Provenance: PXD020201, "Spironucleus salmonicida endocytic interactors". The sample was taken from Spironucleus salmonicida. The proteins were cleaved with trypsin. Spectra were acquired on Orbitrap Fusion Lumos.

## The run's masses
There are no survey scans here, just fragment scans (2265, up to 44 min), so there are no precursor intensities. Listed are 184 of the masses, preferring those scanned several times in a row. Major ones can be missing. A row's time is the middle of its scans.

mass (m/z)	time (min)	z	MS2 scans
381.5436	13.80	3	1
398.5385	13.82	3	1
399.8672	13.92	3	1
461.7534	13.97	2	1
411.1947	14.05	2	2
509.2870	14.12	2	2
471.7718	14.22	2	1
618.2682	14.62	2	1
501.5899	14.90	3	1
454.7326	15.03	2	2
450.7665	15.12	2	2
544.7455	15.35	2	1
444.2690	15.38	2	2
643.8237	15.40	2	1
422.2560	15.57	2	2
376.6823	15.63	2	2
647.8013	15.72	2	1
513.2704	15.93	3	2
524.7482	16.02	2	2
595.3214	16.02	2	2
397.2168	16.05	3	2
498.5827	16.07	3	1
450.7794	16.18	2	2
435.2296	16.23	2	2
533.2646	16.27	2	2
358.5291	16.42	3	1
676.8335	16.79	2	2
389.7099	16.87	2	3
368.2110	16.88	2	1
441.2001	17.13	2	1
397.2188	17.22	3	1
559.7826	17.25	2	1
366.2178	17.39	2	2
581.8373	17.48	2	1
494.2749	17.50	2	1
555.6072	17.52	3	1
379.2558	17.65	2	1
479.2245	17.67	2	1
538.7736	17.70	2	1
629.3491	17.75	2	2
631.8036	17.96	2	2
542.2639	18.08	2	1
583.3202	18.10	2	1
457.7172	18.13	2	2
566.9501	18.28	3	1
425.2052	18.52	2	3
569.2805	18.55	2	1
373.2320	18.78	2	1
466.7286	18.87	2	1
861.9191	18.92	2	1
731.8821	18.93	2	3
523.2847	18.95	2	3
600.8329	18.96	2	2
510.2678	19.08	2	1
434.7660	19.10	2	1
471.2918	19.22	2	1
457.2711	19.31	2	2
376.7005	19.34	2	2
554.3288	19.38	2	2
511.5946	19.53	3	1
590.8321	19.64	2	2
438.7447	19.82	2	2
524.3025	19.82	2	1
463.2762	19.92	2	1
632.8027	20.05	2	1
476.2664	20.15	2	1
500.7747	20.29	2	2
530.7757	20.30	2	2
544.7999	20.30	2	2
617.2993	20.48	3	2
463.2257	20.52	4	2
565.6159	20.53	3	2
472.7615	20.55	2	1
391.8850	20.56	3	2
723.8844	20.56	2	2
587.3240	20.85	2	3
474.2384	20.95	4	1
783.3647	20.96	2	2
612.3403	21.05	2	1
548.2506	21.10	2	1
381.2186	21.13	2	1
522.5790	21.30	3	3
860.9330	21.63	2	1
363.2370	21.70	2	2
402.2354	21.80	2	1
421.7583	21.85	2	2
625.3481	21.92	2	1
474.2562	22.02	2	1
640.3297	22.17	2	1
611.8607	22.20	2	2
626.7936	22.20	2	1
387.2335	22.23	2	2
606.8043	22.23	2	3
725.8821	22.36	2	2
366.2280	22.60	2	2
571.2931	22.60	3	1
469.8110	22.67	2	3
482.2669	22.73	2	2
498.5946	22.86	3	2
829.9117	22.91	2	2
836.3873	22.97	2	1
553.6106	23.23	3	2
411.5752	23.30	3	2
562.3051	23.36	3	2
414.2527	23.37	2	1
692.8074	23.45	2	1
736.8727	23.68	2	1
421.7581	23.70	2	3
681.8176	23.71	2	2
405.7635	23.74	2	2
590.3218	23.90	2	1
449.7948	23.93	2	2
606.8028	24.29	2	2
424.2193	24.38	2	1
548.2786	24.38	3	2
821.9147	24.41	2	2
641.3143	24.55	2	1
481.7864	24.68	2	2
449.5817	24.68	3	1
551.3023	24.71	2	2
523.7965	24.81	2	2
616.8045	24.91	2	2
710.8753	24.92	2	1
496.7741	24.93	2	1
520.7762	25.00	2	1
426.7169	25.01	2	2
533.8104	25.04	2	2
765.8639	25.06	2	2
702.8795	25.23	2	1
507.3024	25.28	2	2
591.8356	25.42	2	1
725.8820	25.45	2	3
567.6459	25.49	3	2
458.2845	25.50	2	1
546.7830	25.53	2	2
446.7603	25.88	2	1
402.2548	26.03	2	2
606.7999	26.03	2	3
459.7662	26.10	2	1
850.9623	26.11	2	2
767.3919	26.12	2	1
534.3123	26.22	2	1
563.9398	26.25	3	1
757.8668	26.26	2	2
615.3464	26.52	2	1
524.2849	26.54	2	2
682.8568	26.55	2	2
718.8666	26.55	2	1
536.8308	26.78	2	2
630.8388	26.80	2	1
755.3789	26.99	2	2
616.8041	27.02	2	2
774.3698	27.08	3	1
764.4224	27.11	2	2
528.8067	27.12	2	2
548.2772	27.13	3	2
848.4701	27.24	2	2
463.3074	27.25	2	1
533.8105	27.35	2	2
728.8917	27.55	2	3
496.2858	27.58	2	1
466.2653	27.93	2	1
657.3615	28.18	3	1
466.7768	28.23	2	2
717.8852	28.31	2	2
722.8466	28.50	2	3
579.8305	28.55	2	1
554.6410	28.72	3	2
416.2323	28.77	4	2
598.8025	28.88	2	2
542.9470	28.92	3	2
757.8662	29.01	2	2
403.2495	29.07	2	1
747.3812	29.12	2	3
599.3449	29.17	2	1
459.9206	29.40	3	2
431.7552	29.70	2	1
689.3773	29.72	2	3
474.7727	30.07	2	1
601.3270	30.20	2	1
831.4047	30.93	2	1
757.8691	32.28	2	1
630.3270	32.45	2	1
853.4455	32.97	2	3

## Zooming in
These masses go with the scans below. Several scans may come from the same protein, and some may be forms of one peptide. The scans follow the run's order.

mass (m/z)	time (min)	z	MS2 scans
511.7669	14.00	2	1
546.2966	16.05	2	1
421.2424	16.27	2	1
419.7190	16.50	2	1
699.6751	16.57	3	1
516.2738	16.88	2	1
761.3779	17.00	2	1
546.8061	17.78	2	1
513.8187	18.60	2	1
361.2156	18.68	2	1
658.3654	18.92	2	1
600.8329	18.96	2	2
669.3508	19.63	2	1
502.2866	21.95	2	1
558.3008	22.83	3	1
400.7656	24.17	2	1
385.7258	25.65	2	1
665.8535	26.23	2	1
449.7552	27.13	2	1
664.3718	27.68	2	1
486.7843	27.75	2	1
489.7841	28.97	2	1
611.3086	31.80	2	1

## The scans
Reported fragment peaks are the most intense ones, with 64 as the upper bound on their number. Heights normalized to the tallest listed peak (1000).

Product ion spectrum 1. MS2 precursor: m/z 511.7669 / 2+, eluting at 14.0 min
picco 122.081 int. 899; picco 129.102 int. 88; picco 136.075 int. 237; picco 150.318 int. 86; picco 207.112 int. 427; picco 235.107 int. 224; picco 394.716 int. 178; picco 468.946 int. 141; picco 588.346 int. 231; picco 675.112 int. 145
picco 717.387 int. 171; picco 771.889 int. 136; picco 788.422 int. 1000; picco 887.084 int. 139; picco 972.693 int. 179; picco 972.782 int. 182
Candidate: AYAEEKVGR (0.90)
Marked peaks: 136.075 = immonium Y; 207.112 = a2; 235.107 = b2; 394.716 = y7++; 588.346 = y5; 717.387 = y6; 788.422 = y7

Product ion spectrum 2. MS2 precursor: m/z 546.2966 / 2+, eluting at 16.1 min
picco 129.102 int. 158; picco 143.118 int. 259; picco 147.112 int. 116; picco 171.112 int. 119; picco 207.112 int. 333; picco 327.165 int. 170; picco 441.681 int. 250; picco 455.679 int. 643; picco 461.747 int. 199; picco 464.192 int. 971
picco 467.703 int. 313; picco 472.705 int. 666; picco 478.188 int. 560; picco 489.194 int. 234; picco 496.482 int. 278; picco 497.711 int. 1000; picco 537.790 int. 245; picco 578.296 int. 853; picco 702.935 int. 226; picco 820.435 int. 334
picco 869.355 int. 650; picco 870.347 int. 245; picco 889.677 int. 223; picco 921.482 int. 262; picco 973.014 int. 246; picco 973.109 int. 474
Candidate: GLTNKGVGSMK (0.90)
Marked peaks: 129.102 = y1-H2O; 143.118 = a2; 147.112 = y1; 171.112 = b2; 537.790 = p-NH3++; 578.296 = y6; 820.435 = y8; 921.482 = y9

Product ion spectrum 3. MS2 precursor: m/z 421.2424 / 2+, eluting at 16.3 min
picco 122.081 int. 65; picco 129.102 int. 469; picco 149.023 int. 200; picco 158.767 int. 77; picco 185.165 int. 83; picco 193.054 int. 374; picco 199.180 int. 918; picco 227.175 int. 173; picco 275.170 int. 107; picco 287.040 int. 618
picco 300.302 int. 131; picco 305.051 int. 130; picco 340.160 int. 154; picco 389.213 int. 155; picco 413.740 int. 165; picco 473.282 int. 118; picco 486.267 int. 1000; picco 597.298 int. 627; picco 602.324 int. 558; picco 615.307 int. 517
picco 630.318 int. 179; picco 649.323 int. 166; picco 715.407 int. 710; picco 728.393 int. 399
Candidate: LLEPNQK (0.99)
Marked peaks: 129.102 = y1-H2O; 199.180 = a2; 227.175 = b2; 275.170 = y2; 340.160 = internal PNQ; 389.213 = y3; 486.267 = y4; 597.298 = y5-H2O; 615.307 = y5; 728.393 = y6

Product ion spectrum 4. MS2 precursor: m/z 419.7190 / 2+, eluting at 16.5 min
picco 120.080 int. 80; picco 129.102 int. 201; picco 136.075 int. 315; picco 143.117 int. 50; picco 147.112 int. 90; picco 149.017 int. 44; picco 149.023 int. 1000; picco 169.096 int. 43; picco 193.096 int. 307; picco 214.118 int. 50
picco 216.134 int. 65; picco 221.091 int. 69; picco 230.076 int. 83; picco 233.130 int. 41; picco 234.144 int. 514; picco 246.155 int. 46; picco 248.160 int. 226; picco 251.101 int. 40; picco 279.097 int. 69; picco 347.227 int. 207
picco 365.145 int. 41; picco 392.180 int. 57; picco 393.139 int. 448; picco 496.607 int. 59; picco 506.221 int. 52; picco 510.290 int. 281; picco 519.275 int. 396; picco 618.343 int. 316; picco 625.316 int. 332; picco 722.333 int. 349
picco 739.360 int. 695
Candidate: VNDYISK (0.99)
Marked peaks: 129.102 = y1-H2O; 136.075 = immonium Y; 147.112 = y1; 214.118 = b2; 216.134 = y2-H2O; 230.076 = internal ND; 234.144 = y2; 251.101 = internal DY-CO; 279.097 = internal DY; 347.227 = y3; 392.180 = internal DYI; 393.139 = internal NDY; 506.221 = internal NDYI; 510.290 = y4; 625.316 = y5; 722.333 = y6-NH3; 739.360 = y6

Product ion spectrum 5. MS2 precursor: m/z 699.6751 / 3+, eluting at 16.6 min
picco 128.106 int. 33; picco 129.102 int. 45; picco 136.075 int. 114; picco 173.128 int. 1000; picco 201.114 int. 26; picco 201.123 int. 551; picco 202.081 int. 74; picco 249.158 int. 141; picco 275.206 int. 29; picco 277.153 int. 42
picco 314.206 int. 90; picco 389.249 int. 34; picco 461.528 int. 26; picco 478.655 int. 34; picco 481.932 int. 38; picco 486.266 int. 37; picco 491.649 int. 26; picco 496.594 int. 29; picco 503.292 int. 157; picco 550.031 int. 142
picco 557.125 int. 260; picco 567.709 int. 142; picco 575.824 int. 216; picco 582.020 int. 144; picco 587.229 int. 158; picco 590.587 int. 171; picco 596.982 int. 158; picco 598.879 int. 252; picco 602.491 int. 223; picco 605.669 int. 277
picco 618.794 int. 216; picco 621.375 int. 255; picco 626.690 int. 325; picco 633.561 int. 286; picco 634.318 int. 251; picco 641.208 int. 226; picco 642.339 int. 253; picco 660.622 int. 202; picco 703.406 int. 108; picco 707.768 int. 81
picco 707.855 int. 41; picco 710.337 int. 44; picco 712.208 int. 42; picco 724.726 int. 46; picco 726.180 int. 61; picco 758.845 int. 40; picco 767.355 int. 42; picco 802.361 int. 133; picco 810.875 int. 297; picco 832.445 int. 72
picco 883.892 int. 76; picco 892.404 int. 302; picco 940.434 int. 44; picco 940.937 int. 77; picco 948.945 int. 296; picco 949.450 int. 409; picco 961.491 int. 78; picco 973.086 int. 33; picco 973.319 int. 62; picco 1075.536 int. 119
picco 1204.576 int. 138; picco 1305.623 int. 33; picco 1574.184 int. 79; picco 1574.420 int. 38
Candidate: TVIYSNNTENEETVNNKK (0.99)
Marked peaks: 129.102 = y1-H2O; 136.075 = immonium Y; 173.128 = a2; 201.123 = b2; 202.081 = internal SN; 249.158 = internal IY-CO; 275.206 = y2; 277.153 = internal IY; 314.206 = b3; 389.249 = y3; 486.266 = y4-NH3; 503.292 = y4; 703.406 = y6; 710.337 = y12++; 758.845 = y13-NH3++; 767.355 = y13++; 802.361 = y14-NH3++; 810.875 = y14++; 832.445 = y7; 883.892 = y15-NH3++; 892.404 = y15++; 940.434 = y16-NH3++; 940.937 = y16-NH3++ 13C; 948.945 = y16++; 949.450 = y16++ 13C; 961.491 = y8; 1075.536 = y9; 1204.576 = y10; 1305.623 = y11

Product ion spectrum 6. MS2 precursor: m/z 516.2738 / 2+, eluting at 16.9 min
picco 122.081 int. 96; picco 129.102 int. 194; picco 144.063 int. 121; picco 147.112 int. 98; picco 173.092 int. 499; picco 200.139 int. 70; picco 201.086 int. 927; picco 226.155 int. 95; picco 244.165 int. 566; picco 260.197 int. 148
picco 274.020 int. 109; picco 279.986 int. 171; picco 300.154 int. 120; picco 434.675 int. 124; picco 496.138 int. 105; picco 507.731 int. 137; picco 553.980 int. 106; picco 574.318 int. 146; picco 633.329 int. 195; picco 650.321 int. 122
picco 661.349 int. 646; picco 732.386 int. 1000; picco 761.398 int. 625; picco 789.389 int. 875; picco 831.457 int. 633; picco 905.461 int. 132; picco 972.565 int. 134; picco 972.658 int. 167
Candidate: AEVASAQDLK (0.99)
Marked peaks: 129.102 = y1-H2O; 147.112 = y1; 173.092 = a2; 201.086 = b2; 260.197 = y2; 300.154 = b3; 574.318 = y5; 661.349 = y6; 732.386 = y7; 831.457 = y8

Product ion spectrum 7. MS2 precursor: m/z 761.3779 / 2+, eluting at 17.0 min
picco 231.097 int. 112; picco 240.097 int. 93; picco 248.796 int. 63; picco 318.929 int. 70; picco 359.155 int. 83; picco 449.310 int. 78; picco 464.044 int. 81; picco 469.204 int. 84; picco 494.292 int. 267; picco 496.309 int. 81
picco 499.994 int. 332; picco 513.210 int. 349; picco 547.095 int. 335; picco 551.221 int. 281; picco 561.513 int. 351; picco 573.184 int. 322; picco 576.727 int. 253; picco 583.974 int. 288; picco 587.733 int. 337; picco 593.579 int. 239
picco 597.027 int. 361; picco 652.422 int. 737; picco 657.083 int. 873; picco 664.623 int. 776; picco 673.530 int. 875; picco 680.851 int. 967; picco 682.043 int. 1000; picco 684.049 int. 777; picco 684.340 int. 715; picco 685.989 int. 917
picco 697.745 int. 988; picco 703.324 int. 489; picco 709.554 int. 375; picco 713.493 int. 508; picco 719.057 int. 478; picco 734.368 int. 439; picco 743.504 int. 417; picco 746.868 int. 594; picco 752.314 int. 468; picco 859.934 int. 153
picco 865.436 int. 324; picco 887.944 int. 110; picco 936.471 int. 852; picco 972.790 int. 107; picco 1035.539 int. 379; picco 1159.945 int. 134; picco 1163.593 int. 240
Candidate: TEQQVAASSTLGSSR (0.90)
Marked peaks: 231.097 = b2; 359.155 = b3; 469.204 = b4-H2O; 865.436 = y9; 936.471 = y10; 1035.539 = y11; 1163.593 = y12

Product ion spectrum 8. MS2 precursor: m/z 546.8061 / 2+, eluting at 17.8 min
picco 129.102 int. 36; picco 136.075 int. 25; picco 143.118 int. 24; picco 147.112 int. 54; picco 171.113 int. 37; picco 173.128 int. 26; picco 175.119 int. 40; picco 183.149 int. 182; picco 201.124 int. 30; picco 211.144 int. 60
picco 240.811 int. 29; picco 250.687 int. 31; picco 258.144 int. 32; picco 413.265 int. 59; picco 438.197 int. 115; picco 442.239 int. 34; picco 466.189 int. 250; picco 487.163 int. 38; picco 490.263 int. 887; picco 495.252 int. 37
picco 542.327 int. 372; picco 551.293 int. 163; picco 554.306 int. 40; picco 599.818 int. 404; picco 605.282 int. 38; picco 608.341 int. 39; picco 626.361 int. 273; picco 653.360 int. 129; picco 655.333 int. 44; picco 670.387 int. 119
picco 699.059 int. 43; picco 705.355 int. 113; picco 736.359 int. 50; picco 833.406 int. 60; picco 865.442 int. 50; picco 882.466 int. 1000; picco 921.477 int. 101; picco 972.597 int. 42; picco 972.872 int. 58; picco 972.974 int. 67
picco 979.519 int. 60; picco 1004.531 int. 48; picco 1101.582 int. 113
Candidate: LPPDQPGIQK (0.99)
Marked peaks: 129.102 = y1-H2O; 143.118 = internal GI-CO; 147.112 = y1; 171.113 = internal GI; 183.149 = a2; 211.144 = b2; 258.144 = y2-NH3; 438.197 = internal PPDQ; 490.263 = y9++; 542.327 = y5; 653.360 = y6-NH3; 670.387 = y6; 705.355 = b7; 865.442 = y8-NH3; 882.466 = y8; 979.519 = y9

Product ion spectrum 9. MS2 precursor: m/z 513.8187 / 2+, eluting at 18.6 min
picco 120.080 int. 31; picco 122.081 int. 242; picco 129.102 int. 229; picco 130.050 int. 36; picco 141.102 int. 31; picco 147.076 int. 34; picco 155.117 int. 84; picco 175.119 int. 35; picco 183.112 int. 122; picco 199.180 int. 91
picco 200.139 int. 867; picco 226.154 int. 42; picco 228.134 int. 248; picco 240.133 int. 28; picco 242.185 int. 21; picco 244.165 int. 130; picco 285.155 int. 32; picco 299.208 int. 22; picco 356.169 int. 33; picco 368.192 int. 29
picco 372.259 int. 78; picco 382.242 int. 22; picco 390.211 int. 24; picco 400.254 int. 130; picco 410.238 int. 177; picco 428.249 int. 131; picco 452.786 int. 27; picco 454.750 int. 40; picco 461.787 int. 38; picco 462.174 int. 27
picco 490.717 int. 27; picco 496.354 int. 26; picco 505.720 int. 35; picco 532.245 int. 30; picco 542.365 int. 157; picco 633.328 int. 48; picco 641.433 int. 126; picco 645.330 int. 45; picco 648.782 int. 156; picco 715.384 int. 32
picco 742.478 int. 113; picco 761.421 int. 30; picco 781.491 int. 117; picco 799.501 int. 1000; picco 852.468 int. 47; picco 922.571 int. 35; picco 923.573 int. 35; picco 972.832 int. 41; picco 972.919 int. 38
Candidate: NIGTVGLKPK (0.99)
Marked peaks: 129.102 = y1-H2O; 200.139 = a2; 226.154 = y2-H2O; 228.134 = b2; 242.185 = internal LK; 244.165 = y2; 285.155 = b3; 299.208 = internal GLK; 368.192 = b4-H2O; 372.259 = y3; 400.254 = y8++; 542.365 = y5; 641.433 = y6; 742.478 = y7; 781.491 = y8-H2O; 799.501 = y8

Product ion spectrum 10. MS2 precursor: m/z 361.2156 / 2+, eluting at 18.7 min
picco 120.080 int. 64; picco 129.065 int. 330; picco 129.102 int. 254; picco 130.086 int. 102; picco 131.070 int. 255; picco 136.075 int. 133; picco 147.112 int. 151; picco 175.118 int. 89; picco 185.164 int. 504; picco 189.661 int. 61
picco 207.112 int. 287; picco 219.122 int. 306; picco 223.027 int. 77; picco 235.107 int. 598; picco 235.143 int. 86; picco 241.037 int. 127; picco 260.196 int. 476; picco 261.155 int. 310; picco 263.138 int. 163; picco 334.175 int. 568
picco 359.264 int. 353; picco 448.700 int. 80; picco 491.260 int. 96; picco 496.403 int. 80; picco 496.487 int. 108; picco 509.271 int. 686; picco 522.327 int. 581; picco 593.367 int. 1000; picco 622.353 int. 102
Candidate: GAAYVIK (0.90)
Marked peaks: 129.065 = b2; 129.102 = y1-H2O; 130.086 = y1-NH3; 136.075 = immonium Y; 147.112 = y1; 260.196 = y2; 334.175 = internal AYV; 359.264 = y3; 522.327 = y4; 593.367 = y5

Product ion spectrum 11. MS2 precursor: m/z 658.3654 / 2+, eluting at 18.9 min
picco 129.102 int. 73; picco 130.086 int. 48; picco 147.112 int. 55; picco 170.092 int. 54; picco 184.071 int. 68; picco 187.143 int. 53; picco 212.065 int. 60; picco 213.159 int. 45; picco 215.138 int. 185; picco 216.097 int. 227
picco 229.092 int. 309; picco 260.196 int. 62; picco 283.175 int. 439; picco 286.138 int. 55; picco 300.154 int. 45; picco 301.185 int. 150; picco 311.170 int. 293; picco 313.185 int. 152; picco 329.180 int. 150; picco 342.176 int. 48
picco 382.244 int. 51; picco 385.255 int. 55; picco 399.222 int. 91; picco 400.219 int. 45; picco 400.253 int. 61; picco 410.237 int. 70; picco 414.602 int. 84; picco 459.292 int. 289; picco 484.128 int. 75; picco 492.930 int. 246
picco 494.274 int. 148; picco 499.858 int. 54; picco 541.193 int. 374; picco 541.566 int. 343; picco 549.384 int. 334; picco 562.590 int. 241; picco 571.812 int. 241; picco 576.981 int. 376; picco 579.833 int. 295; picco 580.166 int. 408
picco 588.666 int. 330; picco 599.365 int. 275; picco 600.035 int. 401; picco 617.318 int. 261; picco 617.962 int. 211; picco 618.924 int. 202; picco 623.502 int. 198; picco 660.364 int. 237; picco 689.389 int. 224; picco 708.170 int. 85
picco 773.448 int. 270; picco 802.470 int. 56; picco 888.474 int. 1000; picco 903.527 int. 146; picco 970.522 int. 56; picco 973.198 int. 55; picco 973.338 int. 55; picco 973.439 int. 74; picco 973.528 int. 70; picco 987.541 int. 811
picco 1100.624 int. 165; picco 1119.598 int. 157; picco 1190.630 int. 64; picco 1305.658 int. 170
Candidate: GGTIVDINSPSKK (0.99)
Marked peaks: 129.102 = y1-H2O; 130.086 = y1-NH3; 147.112 = y1; 216.097 = b3; 301.185 = a4; 311.170 = b4-H2O; 313.185 = internal PSK; 329.180 = b4; 400.219 = internal SPSK; 410.237 = b5-H2O; 459.292 = y4; 494.274 = y9++; 660.364 = y6; 773.448 = y7; 888.474 = y8; 970.522 = y9-NH3; 987.541 = y9; 1100.624 = y10

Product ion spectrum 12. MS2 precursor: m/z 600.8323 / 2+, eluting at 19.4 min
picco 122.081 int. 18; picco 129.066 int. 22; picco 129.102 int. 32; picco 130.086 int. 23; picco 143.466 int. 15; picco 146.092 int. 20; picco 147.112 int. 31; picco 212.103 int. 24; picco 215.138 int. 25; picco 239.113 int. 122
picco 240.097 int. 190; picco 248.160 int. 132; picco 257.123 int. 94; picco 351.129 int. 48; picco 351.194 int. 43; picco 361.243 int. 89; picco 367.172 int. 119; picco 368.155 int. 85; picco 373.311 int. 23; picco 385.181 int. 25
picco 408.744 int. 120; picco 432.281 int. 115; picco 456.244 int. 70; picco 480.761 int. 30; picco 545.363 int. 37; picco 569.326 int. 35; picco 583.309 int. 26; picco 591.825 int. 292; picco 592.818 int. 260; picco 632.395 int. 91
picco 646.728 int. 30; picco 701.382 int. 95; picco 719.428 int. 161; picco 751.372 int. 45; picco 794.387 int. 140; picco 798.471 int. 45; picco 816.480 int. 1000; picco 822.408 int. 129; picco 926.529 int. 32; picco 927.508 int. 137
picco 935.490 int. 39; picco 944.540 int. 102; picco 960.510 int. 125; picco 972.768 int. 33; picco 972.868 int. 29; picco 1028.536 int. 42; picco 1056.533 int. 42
Candidate: QQQPSSLALTK (0.99)
Marked peaks: 129.102 = y1-H2O; 130.086 = y1-NH3; 147.112 = y1; 215.138 = internal LT; 239.113 = b2-H2O; 240.097 = b2-NH3; 248.160 = y2; 257.123 = b2; 361.243 = y3; 367.172 = b3-H2O; 368.155 = b3-NH3; 385.181 = b3; 408.744 = y8++; 432.281 = y4; 456.244 = internal PSSLA; 545.363 = y5; 569.326 = internal PSSLAL; 591.825 = p-H2O++; 632.395 = y6; 719.428 = y7; 751.372 = b7-H2O; 798.471 = y8-H2O; 816.480 = y8; 822.408 = b8-H2O; 926.529 = y9-H2O; 927.508 = y9-NH3; 935.490 = b9-H2O; 944.540 = y9

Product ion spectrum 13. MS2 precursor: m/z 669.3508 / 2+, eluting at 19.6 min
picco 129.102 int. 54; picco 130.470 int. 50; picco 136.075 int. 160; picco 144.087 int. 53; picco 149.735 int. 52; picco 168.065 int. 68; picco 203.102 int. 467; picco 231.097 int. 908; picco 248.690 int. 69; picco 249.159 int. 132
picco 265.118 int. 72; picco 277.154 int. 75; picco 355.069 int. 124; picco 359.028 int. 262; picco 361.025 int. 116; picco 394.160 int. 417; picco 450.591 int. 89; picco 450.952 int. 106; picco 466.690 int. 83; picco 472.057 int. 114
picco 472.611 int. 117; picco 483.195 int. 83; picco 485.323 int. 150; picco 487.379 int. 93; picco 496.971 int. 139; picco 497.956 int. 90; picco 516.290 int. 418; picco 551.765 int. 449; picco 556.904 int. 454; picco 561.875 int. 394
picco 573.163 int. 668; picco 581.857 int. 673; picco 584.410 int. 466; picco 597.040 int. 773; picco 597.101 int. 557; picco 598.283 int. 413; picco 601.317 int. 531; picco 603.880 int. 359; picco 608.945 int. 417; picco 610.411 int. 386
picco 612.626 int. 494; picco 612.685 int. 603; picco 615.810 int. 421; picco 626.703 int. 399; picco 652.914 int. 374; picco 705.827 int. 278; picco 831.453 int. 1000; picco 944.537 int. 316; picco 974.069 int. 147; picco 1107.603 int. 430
Candidate: TEYIGDEALAKK (0.90)
Marked peaks: 129.102 = y1-H2O; 136.075 = immonium Y; 203.102 = a2; 231.097 = b2; 394.160 = b3; 831.453 = y8; 944.537 = y9; 1107.603 = y10

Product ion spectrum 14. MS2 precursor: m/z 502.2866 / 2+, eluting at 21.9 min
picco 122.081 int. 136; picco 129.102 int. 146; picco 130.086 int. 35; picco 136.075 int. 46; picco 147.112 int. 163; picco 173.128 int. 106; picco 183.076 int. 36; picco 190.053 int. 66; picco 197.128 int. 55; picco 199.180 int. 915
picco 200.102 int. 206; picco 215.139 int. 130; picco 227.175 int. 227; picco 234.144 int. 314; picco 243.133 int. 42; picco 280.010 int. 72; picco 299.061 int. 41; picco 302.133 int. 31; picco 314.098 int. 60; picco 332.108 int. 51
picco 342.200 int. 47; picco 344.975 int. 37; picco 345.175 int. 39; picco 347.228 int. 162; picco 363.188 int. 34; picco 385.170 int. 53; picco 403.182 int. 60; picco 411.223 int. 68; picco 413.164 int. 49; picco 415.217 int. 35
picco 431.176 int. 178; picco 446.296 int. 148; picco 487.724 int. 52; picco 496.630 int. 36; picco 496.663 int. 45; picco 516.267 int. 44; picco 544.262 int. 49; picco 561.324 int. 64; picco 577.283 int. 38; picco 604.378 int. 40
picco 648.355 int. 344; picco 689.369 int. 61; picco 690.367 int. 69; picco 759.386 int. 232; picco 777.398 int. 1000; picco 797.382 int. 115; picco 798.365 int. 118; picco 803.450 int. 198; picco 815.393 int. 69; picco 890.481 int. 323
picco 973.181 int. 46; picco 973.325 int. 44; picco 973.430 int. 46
Candidate: LLESDVISK (0.99)
Marked peaks: 129.102 = y1-H2O; 130.086 = y1-NH3; 147.112 = y1; 199.180 = a2; 215.139 = y4-NH3++; 227.175 = b2; 234.144 = y2; 243.133 = internal LE; 302.133 = internal SDV; 314.098 = internal ESD-H2O; 332.108 = internal ESD; 347.228 = y3; 415.217 = internal SDVI; 431.176 = internal ESDV; 446.296 = y4; 561.324 = y5; 648.355 = y6; 759.386 = y7-H2O; 777.398 = y7; 890.481 = y8

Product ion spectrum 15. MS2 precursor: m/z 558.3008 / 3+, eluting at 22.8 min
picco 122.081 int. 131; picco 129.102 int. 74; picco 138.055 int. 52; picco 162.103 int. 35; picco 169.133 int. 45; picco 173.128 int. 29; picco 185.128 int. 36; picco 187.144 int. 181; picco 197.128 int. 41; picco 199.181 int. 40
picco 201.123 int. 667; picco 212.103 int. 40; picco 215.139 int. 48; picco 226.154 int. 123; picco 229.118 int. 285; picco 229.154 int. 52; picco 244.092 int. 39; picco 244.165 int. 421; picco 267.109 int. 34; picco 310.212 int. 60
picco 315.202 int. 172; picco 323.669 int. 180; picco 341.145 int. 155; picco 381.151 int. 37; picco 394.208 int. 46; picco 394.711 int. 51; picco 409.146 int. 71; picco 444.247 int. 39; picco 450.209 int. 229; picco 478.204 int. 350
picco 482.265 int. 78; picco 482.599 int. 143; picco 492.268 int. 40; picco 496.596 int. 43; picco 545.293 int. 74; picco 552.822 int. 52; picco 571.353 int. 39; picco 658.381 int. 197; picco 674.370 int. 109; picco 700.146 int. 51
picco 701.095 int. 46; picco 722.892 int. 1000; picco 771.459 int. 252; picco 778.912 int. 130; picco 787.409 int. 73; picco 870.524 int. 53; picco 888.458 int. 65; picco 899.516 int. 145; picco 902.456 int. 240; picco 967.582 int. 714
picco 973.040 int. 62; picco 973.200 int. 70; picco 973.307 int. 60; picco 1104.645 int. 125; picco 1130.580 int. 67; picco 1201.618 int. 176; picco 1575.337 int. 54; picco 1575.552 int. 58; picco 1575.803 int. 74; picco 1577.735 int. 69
Candidate: VEPNEHPVLLTEAPK (0.99)
Marked peaks: 129.102 = y1-H2O; 169.133 = internal PV-CO; 187.144 = internal LT-CO; 197.128 = internal PV; 201.123 = a2; 212.103 = internal PN; 215.139 = internal LT; 226.154 = y2-H2O; 229.118 = b2; 244.092 = internal NE; 244.165 = y2; 267.109 = internal EH; 310.212 = internal PVL; 315.202 = y3; 341.145 = internal EPN; 381.151 = internal NEH; 444.247 = y4; 478.204 = internal PNEH; 482.265 = y13+++; 545.293 = y5; 552.822 = y10++; 658.381 = y6; 674.370 = y12++; 722.892 = y13++; 771.459 = y7; 787.409 = y14++; 870.524 = y8; 967.582 = y9; 1104.645 = y10

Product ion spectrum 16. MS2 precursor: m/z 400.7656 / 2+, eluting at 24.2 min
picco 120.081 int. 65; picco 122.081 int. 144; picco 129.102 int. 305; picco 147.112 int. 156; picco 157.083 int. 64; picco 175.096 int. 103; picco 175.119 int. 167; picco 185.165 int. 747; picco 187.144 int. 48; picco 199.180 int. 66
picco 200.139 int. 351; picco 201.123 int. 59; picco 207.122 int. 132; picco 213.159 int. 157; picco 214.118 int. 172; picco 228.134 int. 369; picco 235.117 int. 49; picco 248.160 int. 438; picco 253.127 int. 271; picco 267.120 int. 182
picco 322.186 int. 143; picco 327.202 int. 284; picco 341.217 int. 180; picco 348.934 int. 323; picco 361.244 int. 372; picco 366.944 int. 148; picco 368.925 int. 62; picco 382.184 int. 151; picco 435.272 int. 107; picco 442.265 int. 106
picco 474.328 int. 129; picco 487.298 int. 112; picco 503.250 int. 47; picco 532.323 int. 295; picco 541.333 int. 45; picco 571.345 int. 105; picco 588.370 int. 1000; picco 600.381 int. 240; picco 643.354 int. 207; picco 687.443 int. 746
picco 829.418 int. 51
Candidate: IVNILTK (0.99)
Marked peaks: 129.102 = y1-H2O; 147.112 = y1; 185.165 = a2; 200.139 = internal NI-CO; 213.159 = b2; 214.118 = internal VN; 228.134 = internal NI; 248.160 = y2; 327.202 = b3; 341.217 = internal NIL; 361.244 = y3; 442.265 = internal NILT; 474.328 = y4; 571.345 = y5-NH3; 588.370 = y5; 687.443 = y6

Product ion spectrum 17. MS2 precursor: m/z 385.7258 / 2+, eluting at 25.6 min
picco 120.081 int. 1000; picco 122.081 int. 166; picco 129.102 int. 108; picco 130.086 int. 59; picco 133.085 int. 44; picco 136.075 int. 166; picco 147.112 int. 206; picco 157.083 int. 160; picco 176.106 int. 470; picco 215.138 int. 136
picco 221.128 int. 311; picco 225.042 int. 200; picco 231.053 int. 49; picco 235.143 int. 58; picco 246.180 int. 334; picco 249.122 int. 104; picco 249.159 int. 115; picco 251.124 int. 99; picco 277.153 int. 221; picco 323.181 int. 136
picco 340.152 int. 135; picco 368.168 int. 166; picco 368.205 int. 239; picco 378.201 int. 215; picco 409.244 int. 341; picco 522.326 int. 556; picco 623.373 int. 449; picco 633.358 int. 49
Candidate: none found

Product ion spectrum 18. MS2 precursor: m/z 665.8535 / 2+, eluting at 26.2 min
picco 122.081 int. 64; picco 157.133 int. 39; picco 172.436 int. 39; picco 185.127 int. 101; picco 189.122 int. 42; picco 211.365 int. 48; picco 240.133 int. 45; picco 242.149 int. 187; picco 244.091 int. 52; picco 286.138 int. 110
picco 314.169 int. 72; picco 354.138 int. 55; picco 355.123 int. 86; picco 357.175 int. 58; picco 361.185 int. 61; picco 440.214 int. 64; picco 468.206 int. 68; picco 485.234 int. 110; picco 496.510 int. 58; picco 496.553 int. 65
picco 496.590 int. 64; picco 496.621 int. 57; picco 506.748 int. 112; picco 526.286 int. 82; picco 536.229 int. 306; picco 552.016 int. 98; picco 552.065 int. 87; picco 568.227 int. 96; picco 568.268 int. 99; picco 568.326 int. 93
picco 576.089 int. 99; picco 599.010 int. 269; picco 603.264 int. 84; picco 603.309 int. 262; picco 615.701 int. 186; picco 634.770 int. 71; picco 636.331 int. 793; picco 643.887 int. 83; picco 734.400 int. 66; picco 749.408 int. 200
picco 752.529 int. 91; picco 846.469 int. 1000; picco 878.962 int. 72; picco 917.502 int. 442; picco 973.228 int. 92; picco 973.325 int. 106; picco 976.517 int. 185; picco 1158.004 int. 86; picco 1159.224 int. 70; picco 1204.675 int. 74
Candidate: GDLQAPLPSGFTK (0.90)
Marked peaks: 286.138 = b3; 357.175 = internal DLQ; 468.206 = b5-NH3; 485.234 = b5; 636.331 = y6; 749.408 = y7; 846.469 = y8; 917.502 = y9

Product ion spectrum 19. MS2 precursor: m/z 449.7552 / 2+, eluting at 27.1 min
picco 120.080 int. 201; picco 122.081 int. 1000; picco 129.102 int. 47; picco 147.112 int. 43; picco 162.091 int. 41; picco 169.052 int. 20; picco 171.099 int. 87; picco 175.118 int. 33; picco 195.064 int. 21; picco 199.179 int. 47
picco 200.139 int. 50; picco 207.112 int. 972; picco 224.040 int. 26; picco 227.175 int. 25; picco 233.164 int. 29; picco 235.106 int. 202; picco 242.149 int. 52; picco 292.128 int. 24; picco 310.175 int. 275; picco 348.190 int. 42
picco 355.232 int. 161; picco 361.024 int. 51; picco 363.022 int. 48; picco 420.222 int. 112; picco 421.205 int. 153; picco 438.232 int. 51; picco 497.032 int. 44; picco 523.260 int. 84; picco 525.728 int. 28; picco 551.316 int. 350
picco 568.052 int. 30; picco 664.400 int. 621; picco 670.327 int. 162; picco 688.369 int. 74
Candidate: SFLLQYK (0.99)
Marked peaks: 120.080 = immonium F; 129.102 = y1-H2O; 147.112 = y1; 199.179 = internal LL-CO; 207.112 = a2; 227.175 = internal LL; 235.106 = b2; 242.149 = internal LQ; 292.128 = internal QY; 310.175 = y2; 348.190 = b3; 355.232 = internal LLQ; 420.222 = y3-H2O; 421.205 = y3-NH3; 438.232 = y3; 551.316 = y4; 664.400 = y5

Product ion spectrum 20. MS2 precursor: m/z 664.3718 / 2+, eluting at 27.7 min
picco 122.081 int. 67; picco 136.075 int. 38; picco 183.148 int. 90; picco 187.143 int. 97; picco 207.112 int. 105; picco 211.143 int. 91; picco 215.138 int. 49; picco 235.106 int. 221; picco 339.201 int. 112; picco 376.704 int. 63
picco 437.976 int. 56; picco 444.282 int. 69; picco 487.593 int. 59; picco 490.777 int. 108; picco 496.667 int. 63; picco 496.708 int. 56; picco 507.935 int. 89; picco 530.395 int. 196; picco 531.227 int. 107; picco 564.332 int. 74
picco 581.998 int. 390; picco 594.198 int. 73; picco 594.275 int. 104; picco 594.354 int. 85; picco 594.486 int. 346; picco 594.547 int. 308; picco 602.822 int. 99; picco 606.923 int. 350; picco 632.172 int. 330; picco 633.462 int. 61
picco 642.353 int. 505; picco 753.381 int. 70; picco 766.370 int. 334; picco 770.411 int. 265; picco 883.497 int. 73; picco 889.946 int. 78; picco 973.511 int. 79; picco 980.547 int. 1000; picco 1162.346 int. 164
Candidate: AYLPIQPELQR (0.99)
Marked peaks: 136.075 = immonium Y; 207.112 = a2; 235.106 = b2; 339.201 = internal PIQ; 376.704 = y6-H2O++; 490.777 = y8++; 642.353 = y5; 753.381 = y6-NH3; 770.411 = y6; 883.497 = y7; 980.547 = y8

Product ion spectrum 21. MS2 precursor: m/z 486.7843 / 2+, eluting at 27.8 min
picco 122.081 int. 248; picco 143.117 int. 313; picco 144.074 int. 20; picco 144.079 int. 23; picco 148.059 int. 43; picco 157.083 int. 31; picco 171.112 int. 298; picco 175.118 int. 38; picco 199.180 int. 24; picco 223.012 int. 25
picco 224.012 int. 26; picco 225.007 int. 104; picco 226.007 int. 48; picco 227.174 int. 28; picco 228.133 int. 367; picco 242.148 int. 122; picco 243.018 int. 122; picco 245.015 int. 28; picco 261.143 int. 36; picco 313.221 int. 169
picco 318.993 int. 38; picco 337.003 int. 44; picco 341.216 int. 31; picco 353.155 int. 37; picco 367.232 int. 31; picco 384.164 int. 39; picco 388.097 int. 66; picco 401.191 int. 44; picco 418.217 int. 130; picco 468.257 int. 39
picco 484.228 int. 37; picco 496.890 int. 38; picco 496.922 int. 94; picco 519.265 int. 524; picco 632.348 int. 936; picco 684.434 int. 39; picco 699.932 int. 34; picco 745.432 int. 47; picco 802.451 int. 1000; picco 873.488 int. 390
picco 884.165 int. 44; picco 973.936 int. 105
Candidate: VAGIITWGR (0.99)
Marked peaks: 143.117 = a2; 171.112 = b2; 175.118 = y1; 199.180 = internal II-CO; 227.174 = internal II; 228.133 = b3; 242.148 = internal AGI; 313.221 = a4; 341.216 = b4; 401.191 = y3-NH3; 418.217 = y3; 519.265 = y4; 632.348 = y5; 745.432 = y6; 802.451 = y7; 873.488 = y8

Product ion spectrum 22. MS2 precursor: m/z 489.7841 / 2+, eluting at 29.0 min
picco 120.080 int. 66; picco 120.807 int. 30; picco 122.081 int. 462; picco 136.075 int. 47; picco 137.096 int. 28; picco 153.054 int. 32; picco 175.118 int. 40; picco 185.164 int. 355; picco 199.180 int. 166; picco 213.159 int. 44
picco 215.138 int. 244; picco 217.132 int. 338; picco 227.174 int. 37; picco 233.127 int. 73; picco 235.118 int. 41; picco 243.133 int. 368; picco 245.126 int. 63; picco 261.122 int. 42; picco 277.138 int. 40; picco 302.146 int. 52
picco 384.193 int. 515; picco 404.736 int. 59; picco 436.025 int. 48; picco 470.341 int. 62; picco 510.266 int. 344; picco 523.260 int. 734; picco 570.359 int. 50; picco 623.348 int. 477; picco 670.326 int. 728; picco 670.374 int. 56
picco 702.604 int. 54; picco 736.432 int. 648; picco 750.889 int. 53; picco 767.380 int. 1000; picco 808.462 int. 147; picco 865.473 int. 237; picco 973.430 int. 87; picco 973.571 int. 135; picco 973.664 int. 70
Candidate: IEIISFTR (0.99)
Marked peaks: 120.080 = immonium F; 175.118 = y1; 215.138 = a2; 243.133 = b2; 510.266 = y4; 623.348 = y5; 736.432 = y6; 865.473 = y7

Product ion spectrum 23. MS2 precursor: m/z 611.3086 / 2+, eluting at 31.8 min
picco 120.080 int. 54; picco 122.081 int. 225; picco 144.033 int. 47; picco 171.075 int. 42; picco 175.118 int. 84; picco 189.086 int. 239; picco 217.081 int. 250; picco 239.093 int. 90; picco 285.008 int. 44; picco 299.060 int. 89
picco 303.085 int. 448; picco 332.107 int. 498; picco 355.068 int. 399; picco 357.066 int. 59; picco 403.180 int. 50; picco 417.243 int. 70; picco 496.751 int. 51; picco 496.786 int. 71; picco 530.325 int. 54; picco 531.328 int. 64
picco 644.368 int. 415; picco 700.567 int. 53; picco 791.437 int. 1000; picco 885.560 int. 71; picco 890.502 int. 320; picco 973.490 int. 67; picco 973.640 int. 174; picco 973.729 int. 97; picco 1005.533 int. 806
Candidate: SEDVFNLLER (0.99)
Marked peaks: 120.080 = immonium F; 175.118 = y1; 189.086 = a2; 217.081 = b2; 332.107 = b3; 417.243 = y3; 530.325 = y4; 644.368 = y5; 791.437 = y6; 890.502 = y7; 1005.533 = y8

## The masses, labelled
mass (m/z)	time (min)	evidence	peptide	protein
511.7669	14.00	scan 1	AYAEEKVGR	Ribosomal protein L15 (V6M2H6)
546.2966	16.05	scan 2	GLTNKGVGSMK	Ribosomal protein L15 (V6M2H6)
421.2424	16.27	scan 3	LLEPNQK	Uncharacterized protein (A0A9P8RWY3)
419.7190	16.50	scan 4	VNDYISK	Uncharacterized protein (V6LHV9)
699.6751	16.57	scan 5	TVIYSNNTENEETVNNKK	Outer-arm dynein gamma (A0A9P8LNL6)
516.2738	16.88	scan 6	AEVASAQDLK	Uncharacterized protein (A0A9P8LUR3)
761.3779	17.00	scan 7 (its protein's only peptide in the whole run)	TEQQVAASSTLGSSR	Vacuolar ATP synthase subunit E (V6LL66) (rests on one peptide)
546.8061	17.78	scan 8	LPPDQPGIQK	Outer-arm dynein gamma (A0A9P8LNL6)
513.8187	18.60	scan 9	NIGTVGLKPK	Ribosomal protein L15 (V6M2H6)
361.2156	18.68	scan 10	GAAYVIK	Outer-arm dynein gamma (A0A9P8LNL6)
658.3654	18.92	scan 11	GGTIVDINSPSKK	Outer-arm dynein gamma (A0A9P8LNL6)
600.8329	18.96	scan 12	QQQPSSLALTK	Uncharacterized protein (V6LHV9)
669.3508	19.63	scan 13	TEYIGDEALAKK	Actin (V6LIA4)
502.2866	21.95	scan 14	LLESDVISK	Uncharacterized protein (A0A9P8RWY3)
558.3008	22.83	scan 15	VEPNEHPVLLTEAPK	Actin (V6LIA4)
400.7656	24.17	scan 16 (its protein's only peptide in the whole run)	IVNILTK	Annexin (V6LZS9) (rests on one peptide)
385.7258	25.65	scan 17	unknown	-
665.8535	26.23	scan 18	GDLQAPLPSGFTK	Outer-arm dynein gamma (A0A9P8LNL6)
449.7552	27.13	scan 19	SFLLQYK	Uncharacterized protein (V6LHV9)
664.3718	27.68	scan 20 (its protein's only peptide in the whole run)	AYLPIQPELQR	S1 motif domain-containing protein (V6LXF8) (rests on one peptide)
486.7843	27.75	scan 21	VAGIITWGR	Outer-arm dynein gamma (A0A9P8LNL6)
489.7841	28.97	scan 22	IEIISFTR	Uncharacterized protein (V6LHV9)
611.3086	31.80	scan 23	SEDVFNLLER	Uncharacterized protein (A0A9P8LUR3)

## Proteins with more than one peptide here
- Scans 1, 2 and 9: 3 peptides of Ribosomal protein L15 (SS50377_12440, V6M2H6). These scans cover residues 86-95, 100-108 and 173-183 of its 204 residues.
- Scans 3 and 14: 2 peptides of Uncharacterized protein (SS50377_26142, A0A9P8RWY3). These scans cover residues 1021-1029 and 1176-1182 of its 1770 residues.
- Scans 4, 12, 19 and 22: 4 peptides of Uncharacterized protein (SS50377_16951, V6LHV9). These scans cover residues 16-26, 117-124, 1142-1148 and 1371-1377 of its 1658 residues.
- Scans 5, 8, 10, 11, 18 and 21: 6 peptides of Outer-arm dynein gamma (SS50377_25666, A0A9P8LNL6). These scans cover residues 171-180, 563-584, 850-862, 978-984 and 1119-1136 of its 4860 residues.
- Scans 6 and 23: 2 peptides of Uncharacterized protein (SS50377_22221, A0A9P8LUR3). These scans cover residues 218-227 and 1094-1103 of its 1776 residues.
- Scans 13 and 15: 2 peptides of Actin (SS50377_15845, V6LIA4). These scans cover residues 52-63 and 97-111 of its 376 residues.